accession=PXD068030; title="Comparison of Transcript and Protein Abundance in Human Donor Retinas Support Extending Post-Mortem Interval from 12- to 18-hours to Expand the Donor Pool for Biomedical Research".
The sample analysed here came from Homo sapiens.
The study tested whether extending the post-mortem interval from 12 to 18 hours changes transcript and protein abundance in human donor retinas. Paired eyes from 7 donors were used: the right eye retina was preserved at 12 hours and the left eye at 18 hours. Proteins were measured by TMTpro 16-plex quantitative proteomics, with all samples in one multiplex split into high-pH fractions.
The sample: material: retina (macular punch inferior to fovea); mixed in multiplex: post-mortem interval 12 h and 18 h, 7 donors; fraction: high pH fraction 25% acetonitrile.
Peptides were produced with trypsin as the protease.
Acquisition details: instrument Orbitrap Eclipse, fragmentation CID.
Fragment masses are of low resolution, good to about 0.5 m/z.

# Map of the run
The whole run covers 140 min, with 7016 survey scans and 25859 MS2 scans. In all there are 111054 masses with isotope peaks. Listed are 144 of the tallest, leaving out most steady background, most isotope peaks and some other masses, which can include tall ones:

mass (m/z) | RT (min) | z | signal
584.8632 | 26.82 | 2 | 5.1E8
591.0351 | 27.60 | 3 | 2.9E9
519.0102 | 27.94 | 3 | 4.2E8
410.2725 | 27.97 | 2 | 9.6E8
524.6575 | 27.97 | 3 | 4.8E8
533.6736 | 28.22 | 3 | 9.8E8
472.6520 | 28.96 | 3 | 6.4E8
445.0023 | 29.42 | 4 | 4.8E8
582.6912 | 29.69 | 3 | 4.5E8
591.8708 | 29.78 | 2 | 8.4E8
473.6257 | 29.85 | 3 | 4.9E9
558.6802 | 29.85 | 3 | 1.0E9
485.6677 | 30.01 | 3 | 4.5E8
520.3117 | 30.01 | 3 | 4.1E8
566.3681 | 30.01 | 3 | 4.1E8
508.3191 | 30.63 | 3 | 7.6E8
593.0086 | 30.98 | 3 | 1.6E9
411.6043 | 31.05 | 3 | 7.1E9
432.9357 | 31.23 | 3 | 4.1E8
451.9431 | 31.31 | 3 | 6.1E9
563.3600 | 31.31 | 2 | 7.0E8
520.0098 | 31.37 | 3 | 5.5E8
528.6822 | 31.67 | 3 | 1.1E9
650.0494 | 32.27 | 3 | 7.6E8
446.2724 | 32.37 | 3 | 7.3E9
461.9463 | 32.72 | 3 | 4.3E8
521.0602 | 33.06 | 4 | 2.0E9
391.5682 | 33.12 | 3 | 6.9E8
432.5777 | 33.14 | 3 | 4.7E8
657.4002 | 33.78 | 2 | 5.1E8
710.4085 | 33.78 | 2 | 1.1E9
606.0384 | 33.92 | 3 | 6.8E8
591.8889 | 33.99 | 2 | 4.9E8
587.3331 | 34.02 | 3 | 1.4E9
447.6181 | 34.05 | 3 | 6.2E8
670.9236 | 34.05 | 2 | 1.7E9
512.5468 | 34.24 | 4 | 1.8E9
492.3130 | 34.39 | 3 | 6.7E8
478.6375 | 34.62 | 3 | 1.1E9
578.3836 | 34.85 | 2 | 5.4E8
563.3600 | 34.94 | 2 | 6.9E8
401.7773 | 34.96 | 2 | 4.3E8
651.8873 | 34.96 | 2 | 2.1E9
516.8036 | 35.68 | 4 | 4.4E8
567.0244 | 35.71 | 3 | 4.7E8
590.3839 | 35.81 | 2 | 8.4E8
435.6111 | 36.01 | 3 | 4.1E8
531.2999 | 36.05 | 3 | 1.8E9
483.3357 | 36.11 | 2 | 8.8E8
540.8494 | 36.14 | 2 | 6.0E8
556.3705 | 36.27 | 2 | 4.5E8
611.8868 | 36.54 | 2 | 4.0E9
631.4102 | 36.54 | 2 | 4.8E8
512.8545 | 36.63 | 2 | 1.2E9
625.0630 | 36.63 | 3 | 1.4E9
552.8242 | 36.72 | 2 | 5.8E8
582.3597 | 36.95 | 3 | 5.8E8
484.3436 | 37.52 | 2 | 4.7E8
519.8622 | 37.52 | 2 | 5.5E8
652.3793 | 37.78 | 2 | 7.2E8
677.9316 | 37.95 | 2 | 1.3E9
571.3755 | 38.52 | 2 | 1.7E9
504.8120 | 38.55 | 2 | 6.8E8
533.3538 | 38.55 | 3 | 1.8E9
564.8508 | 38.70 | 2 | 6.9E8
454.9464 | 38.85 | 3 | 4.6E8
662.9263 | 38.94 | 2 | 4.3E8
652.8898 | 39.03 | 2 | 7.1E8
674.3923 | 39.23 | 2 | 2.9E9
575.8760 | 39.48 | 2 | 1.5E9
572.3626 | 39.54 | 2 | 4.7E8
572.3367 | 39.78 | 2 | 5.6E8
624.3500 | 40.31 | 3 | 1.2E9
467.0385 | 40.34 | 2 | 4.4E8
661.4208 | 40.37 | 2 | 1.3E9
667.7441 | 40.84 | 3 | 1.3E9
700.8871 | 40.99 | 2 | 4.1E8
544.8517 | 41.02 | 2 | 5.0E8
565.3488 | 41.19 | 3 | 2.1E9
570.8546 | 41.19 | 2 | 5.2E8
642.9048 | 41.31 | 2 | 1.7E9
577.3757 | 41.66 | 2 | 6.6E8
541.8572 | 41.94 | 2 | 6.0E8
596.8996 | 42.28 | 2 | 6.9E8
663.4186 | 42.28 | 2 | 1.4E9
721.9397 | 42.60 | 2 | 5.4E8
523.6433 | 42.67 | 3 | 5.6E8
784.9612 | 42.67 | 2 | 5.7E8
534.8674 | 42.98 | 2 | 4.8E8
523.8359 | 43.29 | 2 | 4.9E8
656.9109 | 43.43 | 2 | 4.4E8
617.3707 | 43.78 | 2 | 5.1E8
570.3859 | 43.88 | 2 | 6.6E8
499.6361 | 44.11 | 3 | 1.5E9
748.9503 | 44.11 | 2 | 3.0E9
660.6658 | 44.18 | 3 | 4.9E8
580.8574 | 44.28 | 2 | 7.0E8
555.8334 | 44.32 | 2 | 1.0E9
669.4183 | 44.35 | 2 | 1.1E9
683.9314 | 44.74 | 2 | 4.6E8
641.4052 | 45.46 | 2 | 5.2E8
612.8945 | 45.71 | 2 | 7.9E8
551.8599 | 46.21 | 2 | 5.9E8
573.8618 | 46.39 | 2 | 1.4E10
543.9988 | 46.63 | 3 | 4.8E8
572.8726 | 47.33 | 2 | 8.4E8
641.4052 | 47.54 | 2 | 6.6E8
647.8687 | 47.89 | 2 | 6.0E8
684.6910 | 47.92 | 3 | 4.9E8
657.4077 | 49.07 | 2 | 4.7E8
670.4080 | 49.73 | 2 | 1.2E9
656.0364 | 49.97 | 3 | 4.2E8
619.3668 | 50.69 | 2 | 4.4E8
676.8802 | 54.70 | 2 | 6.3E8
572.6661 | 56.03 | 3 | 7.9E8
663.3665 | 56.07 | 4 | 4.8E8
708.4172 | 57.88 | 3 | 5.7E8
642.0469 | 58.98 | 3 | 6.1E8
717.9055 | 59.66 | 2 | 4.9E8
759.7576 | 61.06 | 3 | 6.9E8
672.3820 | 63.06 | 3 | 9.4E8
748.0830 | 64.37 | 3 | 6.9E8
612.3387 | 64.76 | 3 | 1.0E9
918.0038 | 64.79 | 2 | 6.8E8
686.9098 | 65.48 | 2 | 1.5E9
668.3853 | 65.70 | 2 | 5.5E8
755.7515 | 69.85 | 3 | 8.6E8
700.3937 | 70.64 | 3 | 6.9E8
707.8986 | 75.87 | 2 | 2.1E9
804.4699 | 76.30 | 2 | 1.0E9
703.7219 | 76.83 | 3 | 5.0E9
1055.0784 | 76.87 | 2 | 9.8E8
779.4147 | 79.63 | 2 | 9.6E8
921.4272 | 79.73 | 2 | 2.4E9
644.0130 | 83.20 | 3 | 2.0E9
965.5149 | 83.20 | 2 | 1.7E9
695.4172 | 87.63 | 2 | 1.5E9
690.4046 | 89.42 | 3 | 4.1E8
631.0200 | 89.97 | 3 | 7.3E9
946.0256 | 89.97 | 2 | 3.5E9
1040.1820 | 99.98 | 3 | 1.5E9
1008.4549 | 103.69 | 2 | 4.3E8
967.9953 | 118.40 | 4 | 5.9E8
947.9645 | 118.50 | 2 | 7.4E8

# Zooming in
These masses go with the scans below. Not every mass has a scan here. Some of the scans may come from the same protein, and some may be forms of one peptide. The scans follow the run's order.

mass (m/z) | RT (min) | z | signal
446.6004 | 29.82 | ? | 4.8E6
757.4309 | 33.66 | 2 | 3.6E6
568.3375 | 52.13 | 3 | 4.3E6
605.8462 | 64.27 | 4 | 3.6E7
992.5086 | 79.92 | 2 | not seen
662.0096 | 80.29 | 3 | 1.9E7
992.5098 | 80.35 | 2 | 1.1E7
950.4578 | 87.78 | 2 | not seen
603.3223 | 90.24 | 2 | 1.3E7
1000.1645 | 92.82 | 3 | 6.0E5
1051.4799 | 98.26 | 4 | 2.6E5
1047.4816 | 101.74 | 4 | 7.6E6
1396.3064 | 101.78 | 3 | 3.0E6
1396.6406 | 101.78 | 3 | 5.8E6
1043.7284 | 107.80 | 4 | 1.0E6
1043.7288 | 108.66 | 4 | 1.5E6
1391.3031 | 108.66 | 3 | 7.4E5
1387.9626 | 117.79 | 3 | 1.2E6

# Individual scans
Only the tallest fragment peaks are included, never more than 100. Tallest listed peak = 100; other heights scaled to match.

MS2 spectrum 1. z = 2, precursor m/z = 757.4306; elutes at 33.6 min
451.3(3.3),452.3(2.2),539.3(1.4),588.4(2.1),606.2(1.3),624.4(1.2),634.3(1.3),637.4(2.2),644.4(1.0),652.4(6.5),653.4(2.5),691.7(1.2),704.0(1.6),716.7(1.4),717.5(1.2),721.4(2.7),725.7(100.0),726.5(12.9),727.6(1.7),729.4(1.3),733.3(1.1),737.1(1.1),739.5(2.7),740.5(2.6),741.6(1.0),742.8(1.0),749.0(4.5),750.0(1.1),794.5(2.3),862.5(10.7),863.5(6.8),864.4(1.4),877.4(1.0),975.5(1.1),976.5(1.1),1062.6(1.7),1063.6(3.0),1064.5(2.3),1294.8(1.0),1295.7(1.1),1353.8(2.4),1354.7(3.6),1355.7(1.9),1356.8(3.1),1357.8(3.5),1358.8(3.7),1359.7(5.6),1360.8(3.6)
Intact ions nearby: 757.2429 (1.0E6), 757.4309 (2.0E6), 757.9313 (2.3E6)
Putative peptide: [TMTpro]-M[Oxidation]SLPQGEK[TMTpro] (90%)
Protein: Glutamine synthetase (GLUL, P15104)
Annotated peaks: y1 at 451.3; y3 at 637.4; y5 at 862.5; b1 at 452.3; b3 at 652.4; b5 at 877.4; b7 at 1063.6; a4 at 721.4; b3 iso1 at 653.4; y5 iso1 at 863.5; b7 iso1 at 1064.5

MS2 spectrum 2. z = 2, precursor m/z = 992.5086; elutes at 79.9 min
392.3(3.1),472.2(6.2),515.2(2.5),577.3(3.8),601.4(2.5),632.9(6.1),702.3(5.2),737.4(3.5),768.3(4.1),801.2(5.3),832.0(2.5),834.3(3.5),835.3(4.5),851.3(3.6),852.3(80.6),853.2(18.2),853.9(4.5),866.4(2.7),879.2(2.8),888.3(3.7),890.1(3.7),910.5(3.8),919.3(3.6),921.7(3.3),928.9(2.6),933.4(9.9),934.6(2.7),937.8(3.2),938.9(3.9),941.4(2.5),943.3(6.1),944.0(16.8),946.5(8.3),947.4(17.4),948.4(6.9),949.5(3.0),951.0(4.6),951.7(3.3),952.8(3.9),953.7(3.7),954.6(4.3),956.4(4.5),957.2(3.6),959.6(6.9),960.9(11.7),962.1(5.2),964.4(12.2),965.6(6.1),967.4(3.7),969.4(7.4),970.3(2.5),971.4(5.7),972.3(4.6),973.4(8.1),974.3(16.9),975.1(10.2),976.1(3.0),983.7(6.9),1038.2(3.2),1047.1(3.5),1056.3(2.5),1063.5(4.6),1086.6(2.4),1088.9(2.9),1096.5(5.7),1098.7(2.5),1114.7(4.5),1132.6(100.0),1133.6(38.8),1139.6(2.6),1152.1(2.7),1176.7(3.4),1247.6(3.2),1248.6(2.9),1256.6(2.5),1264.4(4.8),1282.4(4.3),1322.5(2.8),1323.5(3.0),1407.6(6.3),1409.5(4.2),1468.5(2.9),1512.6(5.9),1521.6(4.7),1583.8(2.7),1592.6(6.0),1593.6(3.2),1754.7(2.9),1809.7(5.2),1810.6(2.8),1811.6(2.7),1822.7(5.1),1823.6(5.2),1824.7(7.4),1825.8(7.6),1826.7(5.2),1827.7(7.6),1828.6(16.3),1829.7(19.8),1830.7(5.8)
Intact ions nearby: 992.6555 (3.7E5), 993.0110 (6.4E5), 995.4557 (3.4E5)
Putative peptide: [TMTpro]-SANC[Carbamidomethyl]DPFSVTEALIR (99%)
Protein: Glutamine synthetase (GLUL, P15104)
Annotated peaks: y4 at 472.2; y5 at 601.4; y6 at 702.3; y10 at 1132.6; y11 at 1247.6; y12 at 1407.6; y13 at 1521.6; y14 at 1592.6; b3 at 577.3; b4 at 737.4; b5 at 852.3; b7 at 1096.5; b11 at 1512.6; b12 at 1583.8; b14 at 1809.7; b5-H2O at 834.3; b5-NH3 at 835.3; b9-H2O at 1264.4; b5 iso1 at 853.2; y10 iso1 at 1133.6; y11 iso1 at 1248.6; y14 iso1 at 1593.6; b14 iso1 at 1810.6

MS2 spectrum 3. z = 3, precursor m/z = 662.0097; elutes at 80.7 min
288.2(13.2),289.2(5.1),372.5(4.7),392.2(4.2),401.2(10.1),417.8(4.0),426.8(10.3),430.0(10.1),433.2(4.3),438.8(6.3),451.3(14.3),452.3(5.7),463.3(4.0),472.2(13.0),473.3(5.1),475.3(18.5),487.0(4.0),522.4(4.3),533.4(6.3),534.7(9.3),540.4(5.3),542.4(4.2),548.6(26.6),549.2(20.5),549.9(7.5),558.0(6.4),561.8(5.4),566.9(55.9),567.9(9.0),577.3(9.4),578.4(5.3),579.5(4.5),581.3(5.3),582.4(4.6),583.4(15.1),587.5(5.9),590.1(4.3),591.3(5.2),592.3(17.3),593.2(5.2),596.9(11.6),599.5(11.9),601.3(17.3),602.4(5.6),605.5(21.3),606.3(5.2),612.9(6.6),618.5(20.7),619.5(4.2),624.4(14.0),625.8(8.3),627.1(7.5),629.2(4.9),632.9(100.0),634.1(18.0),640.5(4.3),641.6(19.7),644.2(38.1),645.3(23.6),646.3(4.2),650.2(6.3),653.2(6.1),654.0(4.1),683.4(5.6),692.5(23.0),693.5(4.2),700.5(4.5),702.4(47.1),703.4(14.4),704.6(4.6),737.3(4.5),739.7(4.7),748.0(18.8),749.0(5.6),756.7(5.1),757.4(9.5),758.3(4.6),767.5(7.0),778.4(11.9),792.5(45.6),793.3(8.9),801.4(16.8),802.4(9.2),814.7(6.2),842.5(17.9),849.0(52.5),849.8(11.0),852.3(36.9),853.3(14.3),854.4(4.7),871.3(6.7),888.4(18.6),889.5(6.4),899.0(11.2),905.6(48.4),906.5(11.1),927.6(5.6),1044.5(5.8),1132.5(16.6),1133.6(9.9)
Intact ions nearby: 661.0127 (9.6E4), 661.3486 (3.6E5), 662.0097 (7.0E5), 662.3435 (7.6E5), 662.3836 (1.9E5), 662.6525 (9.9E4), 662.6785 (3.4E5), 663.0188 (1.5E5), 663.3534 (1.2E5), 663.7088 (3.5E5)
Same neutral mass as scan 2, in a different charge state. Shared peaks include that scan's b3, b4, b5, y4, y5, y6 and y10.
Putative peptide: [TMTpro]-SANC[Carbamidomethyl]DPFSVTEALIR (99%)
Protein: Glutamine synthetase (GLUL, P15104)
Annotated peaks: y2 at 288.2; y3 at 401.2; y4 at 472.2; y5 at 601.3; y6 at 702.4; y7 at 801.4; y8 at 888.4; y10 at 1132.5; y10 2+ at 566.9; y11 2+ at 624.4; b1 at 392.2; b2 at 463.3; b3 at 577.3; b4 at 737.3; b5 at 852.3; b8 2+ at 592.3; b10 2+ at 692.5; b12 2+ at 792.5; b13 2+ at 849.0; b14 2+ at 905.6; b9-H2O 2+ at 632.9; b11-H2O 2+ at 748.0; b7 2+ or a3 at 549.2; y4 iso1 at 473.3; y5 iso1 at 602.4; y6 iso1 at 703.4; y7 iso1 at 802.4; b5 iso1 at 853.3; y8 iso1 at 889.5; y10 iso1 at 1133.6

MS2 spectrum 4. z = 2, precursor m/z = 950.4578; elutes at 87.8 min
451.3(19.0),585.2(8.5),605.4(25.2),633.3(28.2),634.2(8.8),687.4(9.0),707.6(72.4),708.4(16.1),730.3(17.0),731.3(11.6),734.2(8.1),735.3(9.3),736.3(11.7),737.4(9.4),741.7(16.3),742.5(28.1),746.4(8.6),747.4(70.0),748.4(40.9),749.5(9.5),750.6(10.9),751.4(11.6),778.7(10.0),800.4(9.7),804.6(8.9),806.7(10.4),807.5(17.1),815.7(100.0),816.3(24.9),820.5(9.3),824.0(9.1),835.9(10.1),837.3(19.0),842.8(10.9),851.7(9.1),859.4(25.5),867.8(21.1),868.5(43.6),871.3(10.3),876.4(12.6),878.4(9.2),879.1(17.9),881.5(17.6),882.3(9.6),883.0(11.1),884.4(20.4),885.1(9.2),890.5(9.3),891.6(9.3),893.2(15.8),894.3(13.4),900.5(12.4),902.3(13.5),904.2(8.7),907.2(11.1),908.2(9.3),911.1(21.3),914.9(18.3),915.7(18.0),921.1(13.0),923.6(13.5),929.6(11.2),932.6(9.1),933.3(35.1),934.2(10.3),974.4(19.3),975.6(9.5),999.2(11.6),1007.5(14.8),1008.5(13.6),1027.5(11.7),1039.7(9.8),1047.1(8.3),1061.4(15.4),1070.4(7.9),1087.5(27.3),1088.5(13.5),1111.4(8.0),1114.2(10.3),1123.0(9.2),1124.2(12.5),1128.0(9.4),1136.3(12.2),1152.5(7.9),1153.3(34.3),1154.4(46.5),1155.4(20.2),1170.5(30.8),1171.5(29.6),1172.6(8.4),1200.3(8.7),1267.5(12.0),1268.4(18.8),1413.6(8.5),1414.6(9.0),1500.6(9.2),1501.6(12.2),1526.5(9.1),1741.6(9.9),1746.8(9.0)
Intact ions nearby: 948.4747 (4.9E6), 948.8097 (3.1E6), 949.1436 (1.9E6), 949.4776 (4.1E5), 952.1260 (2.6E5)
Putative peptide: [TMTpro]-NTLNPYYNESFSF (80%)
Protein: Synaptotagmin-1 (SYT1, P21579), if the peptide is right
Annotated peaks: y7 at 893.2; y9 at 1153.3; y10 at 1267.5; b3 at 633.3; b4 at 747.4; b6 at 1007.5; b7 at 1170.5; b9 at 1413.6; b10 at 1500.6; b7-H2O at 1152.5; a3 at 605.4; a5 at 816.3; y6 or b4-NH3 at 730.3; b3 iso1 at 634.2; b4 iso1 at 748.4; b9 iso1 at 1414.6

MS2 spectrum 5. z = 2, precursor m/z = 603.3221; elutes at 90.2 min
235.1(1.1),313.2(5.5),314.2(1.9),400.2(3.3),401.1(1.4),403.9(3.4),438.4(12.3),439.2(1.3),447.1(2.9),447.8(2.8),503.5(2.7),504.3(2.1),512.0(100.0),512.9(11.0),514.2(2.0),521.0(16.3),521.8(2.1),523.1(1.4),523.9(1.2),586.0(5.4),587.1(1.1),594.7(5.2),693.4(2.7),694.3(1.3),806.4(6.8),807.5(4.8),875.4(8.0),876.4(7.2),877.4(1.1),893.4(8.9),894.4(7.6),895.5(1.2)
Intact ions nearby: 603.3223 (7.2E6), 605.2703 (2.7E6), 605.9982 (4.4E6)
Putative peptide: [TMTpro]-DTTALSFF (98%)
Protein: Leucine-rich PPR motif-containing protein, mitochondrial (LRPPRC, P42704)
Annotated peaks: y2 at 313.2; y3 at 400.2; b4 at 693.4; b5 at 806.4; b6 at 893.4; b2-NH3 at 504.3; b6-H2O at 875.4; b4 iso1 at 694.3

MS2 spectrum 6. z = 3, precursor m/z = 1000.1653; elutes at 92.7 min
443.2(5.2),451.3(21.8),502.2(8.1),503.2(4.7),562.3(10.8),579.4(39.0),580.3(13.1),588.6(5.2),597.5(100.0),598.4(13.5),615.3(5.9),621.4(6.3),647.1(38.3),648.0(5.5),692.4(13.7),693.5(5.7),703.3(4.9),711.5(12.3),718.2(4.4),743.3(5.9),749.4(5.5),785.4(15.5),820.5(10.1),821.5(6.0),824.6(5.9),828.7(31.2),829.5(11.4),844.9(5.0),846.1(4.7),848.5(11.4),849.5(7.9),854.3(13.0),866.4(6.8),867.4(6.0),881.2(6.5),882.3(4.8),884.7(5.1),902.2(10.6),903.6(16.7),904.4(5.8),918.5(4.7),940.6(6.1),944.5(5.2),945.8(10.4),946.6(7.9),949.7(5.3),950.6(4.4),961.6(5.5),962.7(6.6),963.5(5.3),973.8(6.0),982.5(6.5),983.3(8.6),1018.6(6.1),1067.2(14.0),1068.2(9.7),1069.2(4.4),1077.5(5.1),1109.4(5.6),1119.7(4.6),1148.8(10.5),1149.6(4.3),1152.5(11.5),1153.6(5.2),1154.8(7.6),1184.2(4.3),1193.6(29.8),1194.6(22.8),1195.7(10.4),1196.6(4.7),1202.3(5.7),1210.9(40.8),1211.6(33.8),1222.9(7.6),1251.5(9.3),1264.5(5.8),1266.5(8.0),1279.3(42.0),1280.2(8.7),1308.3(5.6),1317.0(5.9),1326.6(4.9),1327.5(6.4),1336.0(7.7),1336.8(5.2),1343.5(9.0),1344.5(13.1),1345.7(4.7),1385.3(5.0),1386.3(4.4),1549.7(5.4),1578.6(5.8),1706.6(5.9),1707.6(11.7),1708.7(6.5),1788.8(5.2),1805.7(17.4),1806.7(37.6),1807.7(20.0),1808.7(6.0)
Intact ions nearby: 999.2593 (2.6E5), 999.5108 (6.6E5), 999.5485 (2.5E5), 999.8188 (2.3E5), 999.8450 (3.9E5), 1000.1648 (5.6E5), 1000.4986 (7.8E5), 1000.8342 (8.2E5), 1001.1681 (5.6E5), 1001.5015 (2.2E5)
Putative peptide: NTLNPYYNESFSFEVPFEQIQK[TMTpro] (99%)
Protein: Synaptotagmin-1 (SYT1, P21579)
Annotated peaks: y1 at 451.3; y2 at 579.4; y3 at 692.4; y4 at 820.5; y7 at 1193.6; y7 2+ at 597.5; y8 2+ at 647.1; y9 2+ at 711.5; y10 2+ at 785.4; y11 2+ at 828.7; y12 2+ at 902.2; y13 2+ at 945.8; y15 2+ at 1067.2; y16 2+ at 1148.8; b4 at 443.2; b6 at 703.3; b7 at 866.4; b9 at 1109.4; b11 at 1343.5; b14 at 1706.6; b14 2+ at 854.3; b15 at 1805.7; b15 2+ at 903.6; b20 2+ at 1210.9; y2-NH3 at 562.3; y2 iso1 at 580.3; y3 iso1 at 693.5; y4 iso1 at 821.5; y7 iso1 at 1194.6

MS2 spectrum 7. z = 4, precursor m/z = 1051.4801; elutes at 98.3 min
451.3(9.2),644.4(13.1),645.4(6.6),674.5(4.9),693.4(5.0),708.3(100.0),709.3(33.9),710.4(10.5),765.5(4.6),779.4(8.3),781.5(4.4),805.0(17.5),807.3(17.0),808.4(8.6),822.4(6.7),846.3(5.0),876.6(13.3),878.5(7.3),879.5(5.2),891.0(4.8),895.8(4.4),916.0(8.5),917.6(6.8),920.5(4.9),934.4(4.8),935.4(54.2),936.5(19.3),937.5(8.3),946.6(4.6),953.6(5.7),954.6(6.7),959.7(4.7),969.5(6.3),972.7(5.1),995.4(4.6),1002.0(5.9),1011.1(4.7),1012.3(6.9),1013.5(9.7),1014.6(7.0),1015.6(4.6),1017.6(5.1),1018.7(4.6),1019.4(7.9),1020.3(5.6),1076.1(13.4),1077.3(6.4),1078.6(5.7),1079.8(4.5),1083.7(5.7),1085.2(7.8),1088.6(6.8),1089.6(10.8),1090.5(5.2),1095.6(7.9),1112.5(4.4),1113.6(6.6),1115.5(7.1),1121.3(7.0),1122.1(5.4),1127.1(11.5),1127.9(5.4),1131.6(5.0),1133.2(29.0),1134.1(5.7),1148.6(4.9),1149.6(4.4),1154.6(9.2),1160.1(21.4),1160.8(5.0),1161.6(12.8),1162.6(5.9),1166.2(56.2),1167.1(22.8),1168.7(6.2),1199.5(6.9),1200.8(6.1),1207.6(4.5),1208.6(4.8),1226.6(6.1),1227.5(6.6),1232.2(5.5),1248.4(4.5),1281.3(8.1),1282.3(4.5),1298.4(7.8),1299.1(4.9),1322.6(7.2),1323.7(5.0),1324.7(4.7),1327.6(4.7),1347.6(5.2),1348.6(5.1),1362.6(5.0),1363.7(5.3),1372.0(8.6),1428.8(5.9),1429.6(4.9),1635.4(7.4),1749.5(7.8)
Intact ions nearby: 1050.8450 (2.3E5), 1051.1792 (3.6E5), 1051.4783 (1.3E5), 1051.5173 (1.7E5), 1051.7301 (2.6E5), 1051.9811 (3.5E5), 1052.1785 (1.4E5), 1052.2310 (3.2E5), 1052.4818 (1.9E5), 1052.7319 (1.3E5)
Putative peptide: [TMTpro]-C[Carbamidomethyl]VEELPEWNFDGSSTLQSEGSNSDM[Oxidation]YLVPAAM[Oxidation]FR (90%)
Protein: Glutamine synthetase (GLUL, P15104)
Annotated peaks: y6 at 708.3; y7 at 807.3; y8 at 920.5; y21 2+ at 1168.7; y25 2+ at 1372.0; y26 2+ at 1428.8; b3 at 693.4; b4 at 822.4; b5 at 935.4; b7 at 1161.6; b8 at 1347.6; b10 2+ at 805.0; y3-H2O at 451.3; y11-H2O at 1327.6; y6 iso1 at 709.3; y7 iso1 at 808.4; b5 iso1 at 936.5; b7 iso1 at 1162.6; b8 iso1 at 1348.6

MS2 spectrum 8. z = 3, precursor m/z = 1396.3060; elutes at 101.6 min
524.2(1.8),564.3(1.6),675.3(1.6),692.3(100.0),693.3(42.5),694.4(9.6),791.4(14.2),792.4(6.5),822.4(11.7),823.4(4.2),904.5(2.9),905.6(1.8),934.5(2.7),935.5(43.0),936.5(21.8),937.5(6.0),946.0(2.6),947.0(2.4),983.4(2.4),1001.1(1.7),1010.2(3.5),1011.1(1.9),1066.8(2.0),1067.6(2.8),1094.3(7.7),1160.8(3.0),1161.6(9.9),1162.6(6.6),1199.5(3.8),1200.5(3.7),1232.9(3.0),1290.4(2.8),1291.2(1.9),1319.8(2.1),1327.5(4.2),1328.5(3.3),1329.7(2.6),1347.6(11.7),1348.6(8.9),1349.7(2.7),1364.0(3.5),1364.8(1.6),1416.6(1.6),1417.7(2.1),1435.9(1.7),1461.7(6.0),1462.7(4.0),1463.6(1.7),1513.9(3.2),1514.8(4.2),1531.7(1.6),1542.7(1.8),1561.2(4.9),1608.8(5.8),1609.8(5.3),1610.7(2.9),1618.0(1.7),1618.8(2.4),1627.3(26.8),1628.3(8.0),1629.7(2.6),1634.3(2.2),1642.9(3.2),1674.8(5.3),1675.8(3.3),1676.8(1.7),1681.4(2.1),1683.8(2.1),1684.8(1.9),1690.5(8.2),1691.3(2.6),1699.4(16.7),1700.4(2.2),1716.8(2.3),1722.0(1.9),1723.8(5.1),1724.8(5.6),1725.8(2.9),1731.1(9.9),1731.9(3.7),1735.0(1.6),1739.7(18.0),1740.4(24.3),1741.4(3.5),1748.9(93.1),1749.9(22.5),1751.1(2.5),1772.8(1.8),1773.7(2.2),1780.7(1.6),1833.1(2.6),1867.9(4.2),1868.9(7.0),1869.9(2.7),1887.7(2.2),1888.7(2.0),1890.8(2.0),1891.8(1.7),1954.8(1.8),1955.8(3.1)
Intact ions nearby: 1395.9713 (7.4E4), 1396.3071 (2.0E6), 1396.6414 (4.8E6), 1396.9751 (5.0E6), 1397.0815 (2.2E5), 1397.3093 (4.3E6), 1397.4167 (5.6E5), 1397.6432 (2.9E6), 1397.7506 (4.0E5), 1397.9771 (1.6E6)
Compared with scan 7, the neutral mass is about 16.00 Da lighter. The peaks in common include that scan's b4, b5, b7 and b8. Moved by the same mass: that scan's y6 to 692.3, y7 to 791.4, y8 to 904.5.
Putative peptide: [TMTpro]-C[Carbamidomethyl]VEELPEWNFDGSSTLQSEGSNSDM[Oxidation]YLVPAAMFR (99%)
Protein: Glutamine synthetase (GLUL, P15104)
Annotated peaks: y4 at 524.2; y6 at 692.3; y7 at 791.4; y8 at 904.5; y9 at 1067.6; y12 at 1416.6; y17 at 1890.8; y17 2+ at 946.0; y27 2+ at 1513.9; b2 at 564.3; b4 at 822.4; b5 at 935.5; b7 at 1161.6; b8 at 1347.6; b9 at 1461.7; b10 at 1608.8; b11 at 1723.8; y7 iso1 at 792.4; b4 iso1 at 823.4; y8 iso1 at 905.6; b5 iso1 at 936.5; b7 iso1 at 1162.6; b8 iso1 at 1348.6; b9 iso1 at 1462.7; b10 iso1 at 1609.8; b11 iso1 at 1724.8; y17 iso1 at 1891.8

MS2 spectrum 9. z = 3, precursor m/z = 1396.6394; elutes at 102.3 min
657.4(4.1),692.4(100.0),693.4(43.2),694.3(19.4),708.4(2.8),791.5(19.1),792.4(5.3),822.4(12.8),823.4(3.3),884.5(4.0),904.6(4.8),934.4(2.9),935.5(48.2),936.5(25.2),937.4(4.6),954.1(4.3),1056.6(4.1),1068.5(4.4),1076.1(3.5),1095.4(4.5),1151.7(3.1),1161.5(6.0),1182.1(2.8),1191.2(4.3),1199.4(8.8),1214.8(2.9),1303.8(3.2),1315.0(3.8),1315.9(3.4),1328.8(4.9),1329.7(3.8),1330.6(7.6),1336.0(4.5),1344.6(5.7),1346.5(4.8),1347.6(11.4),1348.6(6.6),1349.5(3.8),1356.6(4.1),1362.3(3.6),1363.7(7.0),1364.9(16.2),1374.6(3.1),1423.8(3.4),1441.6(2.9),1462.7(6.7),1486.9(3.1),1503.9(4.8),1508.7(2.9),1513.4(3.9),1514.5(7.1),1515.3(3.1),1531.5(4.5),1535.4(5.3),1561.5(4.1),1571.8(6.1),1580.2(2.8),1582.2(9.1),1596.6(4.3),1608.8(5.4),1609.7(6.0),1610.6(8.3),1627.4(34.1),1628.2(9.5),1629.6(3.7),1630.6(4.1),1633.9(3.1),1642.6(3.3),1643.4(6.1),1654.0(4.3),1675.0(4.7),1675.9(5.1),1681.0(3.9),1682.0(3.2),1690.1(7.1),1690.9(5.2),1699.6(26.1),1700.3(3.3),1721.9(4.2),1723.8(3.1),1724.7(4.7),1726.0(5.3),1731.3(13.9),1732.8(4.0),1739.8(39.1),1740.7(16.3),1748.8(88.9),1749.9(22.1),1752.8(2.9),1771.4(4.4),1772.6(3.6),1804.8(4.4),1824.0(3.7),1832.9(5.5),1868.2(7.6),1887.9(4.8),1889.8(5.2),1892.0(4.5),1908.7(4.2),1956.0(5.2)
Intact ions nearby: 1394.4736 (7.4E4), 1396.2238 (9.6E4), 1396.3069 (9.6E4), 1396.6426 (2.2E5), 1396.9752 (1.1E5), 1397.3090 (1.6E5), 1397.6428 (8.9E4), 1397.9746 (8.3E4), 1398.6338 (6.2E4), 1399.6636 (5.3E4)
Compared with scan 8, the neutral mass is about 1.00 Da heavier. The peaks in common include that scan's b4, b5, b8, b10, b11, y6, y7 and y8.
Putative peptide: [TMTpro]-C[Carbamidomethyl]VEELPEWNFDGSSTLQSEGSN[Deamidated]SDM[Oxidation]YLVPAAMFR (60%); alternatively [TMTpro]-C[Carbamidomethyl]VEELPEWN[Deamidated]FDGSSTLQSEGSNSDM[Oxidation]YLVPAAMFR (20%)
The doubt is over which residue is modified.
Protein: Glutamine synthetase (GLUL, P15104), if the peptide is right
Annotated peaks, assuming the first: y6 at 692.4; y7 at 791.5; y8 at 904.6; y16 at 1804.8; y29 2+ at 1627.4; b4 at 822.4; b5 at 935.5; b8 at 1347.6; b10 at 1608.8; b11 at 1723.8; b27 2+ at 1699.6; b30 2+ at 1832.9; y7 iso1 at 792.4; b4 iso1 at 823.4; b5 iso1 at 936.5; b8 iso1 at 1348.6; b10 iso1 at 1609.7

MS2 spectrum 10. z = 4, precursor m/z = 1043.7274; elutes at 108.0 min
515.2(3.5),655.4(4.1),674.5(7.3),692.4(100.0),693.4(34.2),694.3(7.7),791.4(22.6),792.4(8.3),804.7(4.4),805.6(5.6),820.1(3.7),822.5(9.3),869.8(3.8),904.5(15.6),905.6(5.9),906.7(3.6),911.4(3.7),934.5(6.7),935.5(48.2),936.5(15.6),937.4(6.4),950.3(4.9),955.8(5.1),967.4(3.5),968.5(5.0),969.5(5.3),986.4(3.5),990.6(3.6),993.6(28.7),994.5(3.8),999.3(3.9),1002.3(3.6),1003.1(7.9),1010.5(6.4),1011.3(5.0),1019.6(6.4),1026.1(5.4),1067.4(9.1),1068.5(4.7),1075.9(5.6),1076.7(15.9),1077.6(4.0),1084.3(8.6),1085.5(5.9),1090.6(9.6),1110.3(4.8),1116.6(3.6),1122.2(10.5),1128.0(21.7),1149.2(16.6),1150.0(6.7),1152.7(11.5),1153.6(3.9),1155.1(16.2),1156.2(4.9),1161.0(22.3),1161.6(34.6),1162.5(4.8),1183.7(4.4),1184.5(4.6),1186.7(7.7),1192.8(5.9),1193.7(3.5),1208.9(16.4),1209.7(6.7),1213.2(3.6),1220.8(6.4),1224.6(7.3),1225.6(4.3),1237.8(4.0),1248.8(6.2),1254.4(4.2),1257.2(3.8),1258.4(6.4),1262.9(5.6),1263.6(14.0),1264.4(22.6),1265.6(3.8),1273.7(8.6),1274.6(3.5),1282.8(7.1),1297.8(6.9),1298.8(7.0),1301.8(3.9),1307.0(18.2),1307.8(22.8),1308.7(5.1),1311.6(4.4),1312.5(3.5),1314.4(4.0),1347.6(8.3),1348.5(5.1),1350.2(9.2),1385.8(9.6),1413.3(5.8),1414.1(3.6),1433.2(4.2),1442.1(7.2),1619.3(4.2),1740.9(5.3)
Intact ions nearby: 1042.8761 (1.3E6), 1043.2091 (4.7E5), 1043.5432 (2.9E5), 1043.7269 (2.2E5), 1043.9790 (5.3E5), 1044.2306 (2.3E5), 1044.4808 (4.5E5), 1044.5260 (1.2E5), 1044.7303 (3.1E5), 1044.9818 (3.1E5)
Putative peptide: [TMTpro]-C[Carbamidomethyl]VEELPEWNFDGSSTLQSEGSN[Deamidated]SDMYLVPAAMFR (30%); alternatively [TMTpro]-C[Carbamidomethyl]VEELPEWN[Deamidated]FDGSSTLQSEGSNSDMYLVPAAMFR (10%)
The doubt is over which residue is modified.
Protein: Glutamine synthetase (GLUL, P15104), if the peptide is right
Annotated peaks, assuming the first: y6 at 692.4; y7 at 791.4; y8 at 904.5; y26 2+ at 1413.3; y29 2+ at 1619.3; b4 at 822.5; b5 at 935.5; b7 at 1161.6; b8 at 1347.6; b17 2+ at 1149.2; b19 2+ at 1257.2; y18-H2O 2+ at 993.6; y24-H2O 2+ at 1273.7; y7 iso1 at 792.4; y8 iso1 at 905.6; b5 iso1 at 936.5; b7 iso1 at 1162.5; b8 iso1 at 1348.5

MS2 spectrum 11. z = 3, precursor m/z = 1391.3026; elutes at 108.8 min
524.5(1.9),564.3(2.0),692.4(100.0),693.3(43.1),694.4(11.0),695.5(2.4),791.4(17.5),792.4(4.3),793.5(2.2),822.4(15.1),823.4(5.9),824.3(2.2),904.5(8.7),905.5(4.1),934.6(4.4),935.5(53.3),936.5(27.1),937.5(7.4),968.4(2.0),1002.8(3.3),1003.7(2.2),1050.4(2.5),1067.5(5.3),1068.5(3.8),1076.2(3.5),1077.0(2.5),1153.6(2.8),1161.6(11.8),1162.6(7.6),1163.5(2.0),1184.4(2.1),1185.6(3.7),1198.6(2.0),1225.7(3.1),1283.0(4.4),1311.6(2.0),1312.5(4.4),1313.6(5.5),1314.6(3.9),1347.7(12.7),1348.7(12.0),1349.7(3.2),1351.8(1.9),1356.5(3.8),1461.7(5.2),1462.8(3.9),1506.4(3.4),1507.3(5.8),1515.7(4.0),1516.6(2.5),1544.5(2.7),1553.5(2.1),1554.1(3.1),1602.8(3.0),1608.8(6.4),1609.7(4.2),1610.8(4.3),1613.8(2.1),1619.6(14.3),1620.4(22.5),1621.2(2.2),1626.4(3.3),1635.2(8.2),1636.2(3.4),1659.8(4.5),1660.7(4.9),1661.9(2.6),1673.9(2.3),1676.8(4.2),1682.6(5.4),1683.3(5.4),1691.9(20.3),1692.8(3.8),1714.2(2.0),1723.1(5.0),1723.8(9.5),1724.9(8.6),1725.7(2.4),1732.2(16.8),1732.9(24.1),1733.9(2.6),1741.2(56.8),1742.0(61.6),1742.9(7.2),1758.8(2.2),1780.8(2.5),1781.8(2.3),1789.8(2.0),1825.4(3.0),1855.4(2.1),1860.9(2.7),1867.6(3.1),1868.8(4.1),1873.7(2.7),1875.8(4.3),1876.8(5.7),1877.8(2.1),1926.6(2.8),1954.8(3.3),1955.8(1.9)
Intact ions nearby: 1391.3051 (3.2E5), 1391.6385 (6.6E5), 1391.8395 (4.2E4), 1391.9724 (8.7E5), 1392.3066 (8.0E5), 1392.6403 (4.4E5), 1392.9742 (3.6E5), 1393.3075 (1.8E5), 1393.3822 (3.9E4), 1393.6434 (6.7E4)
Compared with scan 8, the neutral mass is about 15.01 Da lighter. Recurring here: that scan's b8, b9, b10, b11, y6, y7, y8 and y9. Shifted by that mass, divided by the ion's charge: that scan's y17 to 1875.8, y27 2+ to 1506.4.
Putative peptide: [TMTpro]-C[Carbamidomethyl]VEELPEWNFDGSSTLQSEGSN[Deamidated]SDMYLVPAAMFR (90%)
Protein: Glutamine synthetase (GLUL, P15104)
Annotated peaks: y6 at 692.4; y7 at 791.4; y8 at 904.5; y9 at 1067.5; y10 at 1198.6; y11 at 1313.6; y13 at 1515.7; y14 at 1602.8; y15 at 1659.8; y17 at 1875.8; y27 2+ at 1506.4; y29 2+ at 1619.6; b2 at 564.3; b4 at 822.4; b5 at 935.5; b7 at 1161.6; b8 at 1347.7; b9 at 1461.7; b10 at 1608.8; b11 at 1723.8; b14 at 1954.8; b28 2+ at 1741.2; y7 iso1 at 792.4; b4 iso1 at 823.4; y8 iso1 at 905.5; b5 iso1 at 936.5; y9 iso1 at 1068.5; b7 iso1 at 1162.6; y11 iso1 at 1314.6; b8 iso1 at 1348.7; b9 iso1 at 1462.8; y13 iso1 at 1516.6; b10 iso1 at 1609.7; y15 iso1 at 1660.7; b11 iso1 at 1724.9; y17 iso1 at 1876.8; b14 iso1 at 1955.8

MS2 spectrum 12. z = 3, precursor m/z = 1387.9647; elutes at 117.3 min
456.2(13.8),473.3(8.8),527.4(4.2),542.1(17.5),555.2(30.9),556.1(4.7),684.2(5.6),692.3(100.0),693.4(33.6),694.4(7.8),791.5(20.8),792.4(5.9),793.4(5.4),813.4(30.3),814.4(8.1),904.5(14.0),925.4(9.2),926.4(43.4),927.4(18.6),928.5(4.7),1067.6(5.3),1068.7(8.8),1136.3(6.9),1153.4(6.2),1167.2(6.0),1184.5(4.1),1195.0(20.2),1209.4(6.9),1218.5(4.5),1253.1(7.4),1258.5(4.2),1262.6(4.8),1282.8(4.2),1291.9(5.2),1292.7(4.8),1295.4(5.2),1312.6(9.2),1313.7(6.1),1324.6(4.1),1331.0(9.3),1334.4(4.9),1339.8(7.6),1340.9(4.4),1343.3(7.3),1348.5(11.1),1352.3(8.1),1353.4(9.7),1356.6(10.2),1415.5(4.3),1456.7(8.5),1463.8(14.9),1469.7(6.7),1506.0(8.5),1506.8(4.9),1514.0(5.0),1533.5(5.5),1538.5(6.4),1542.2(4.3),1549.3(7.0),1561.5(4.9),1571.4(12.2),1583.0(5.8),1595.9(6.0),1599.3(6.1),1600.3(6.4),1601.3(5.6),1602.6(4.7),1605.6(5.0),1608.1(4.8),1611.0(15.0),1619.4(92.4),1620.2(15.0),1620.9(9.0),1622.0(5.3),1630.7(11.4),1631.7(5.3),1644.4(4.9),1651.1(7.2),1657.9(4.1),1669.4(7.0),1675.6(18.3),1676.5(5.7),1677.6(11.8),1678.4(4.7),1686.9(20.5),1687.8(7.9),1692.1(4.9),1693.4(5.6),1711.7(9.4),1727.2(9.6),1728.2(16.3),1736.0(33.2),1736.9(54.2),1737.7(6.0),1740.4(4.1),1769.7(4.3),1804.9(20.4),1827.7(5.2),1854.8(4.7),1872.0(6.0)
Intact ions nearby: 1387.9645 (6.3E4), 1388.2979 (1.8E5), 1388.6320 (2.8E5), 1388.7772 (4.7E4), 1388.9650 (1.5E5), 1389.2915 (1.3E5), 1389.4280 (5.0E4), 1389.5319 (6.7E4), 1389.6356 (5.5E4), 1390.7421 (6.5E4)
Putative peptide: [TMTpro]-C[Trioxidation]VEELPEWNFDGSSTLQSEGSNSDMYLVPAAMFR (40%)
Protein: Glutamine synthetase (GLUL, P15104), if the peptide is right
Annotated peaks: y6 at 692.3; y7 at 791.5; y8 at 904.5; y9 at 1067.6; y27 2+ at 1506.0; y30 2+ at 1675.6; b1 at 456.2; b2 at 555.2; b3 at 684.2; b4 at 813.4; b5 at 926.4; b21 2+ at 1324.6; b28 2+ at 1736.0; b26-H2O 2+ at 1620.9; a2 at 527.4; b2 iso1 at 556.1; y6 iso1 at 693.4; y7 iso1 at 792.4; b4 iso1 at 814.4; b5 iso1 at 927.4

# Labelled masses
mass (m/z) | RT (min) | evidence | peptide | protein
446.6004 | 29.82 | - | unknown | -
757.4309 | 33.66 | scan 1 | [TMTpro]-M[Oxidation]SLPQGEK[TMTpro] | GLUL
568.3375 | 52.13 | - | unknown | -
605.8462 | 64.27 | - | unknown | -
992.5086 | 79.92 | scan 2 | [TMTpro]-SANC[Carbamidomethyl]DPFSVTEALIR | GLUL
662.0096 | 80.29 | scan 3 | [TMTpro]-SANC[Carbamidomethyl]DPFSVTEALIR | GLUL
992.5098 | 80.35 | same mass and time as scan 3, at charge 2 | [TMTpro]-SANC[Carbamidomethyl]DPFSVTEALIR | GLUL
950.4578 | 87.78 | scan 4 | [TMTpro]-NTLNPYYNESFSF (uncertain) | SYT1, if the peptide is right
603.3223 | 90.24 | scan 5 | [TMTpro]-DTTALSFF | LRPPRC
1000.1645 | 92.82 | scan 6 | NTLNPYYNESFSFEVPFEQIQK[TMTpro] | SYT1
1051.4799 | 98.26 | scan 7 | [TMTpro]-C[Carbamidomethyl]VEELPEWNFDGSSTLQSEGSNSDM[Oxidation]YLVPAAM[Oxidation]FR | GLUL
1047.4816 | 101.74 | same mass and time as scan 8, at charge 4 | [TMTpro]-C[Carbamidomethyl]VEELPEWNFDGSSTLQSEGSNSDM[Oxidation]YLVPAAMFR | GLUL
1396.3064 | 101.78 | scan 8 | [TMTpro]-C[Carbamidomethyl]VEELPEWNFDGSSTLQSEGSNSDM[Oxidation]YLVPAAMFR | GLUL
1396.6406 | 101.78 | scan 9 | [TMTpro]-C[Carbamidomethyl]VEELPEWNFDGSSTLQSEGSN[Deamidated]SDM[Oxidation]YLVPAAMFR (uncertain) | GLUL, if the peptide is right
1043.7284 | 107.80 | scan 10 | [TMTpro]-C[Carbamidomethyl]VEELPEWNFDGSSTLQSEGSN[Deamidated]SDMYLVPAAMFR (only a guess) | GLUL, if the peptide is right
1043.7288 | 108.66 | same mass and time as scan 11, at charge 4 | [TMTpro]-C[Carbamidomethyl]VEELPEWNFDGSSTLQSEGSN[Deamidated]SDMYLVPAAMFR | GLUL
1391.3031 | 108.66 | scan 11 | [TMTpro]-C[Carbamidomethyl]VEELPEWNFDGSSTLQSEGSN[Deamidated]SDMYLVPAAMFR | GLUL
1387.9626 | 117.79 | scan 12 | [TMTpro]-C[Trioxidation]VEELPEWNFDGSSTLQSEGSNSDMYLVPAAMFR (only a guess) | GLUL, if the peptide is right

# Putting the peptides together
- Scans 1, 2, 3, 7, 8 and 11: 3 peptides of Glutamine synthetase (GLUL, P15104). These scans cover residues 18-25, 53-86 and 343-357 of its 373 residues. Scans 9, 10 and 12 may belong here too.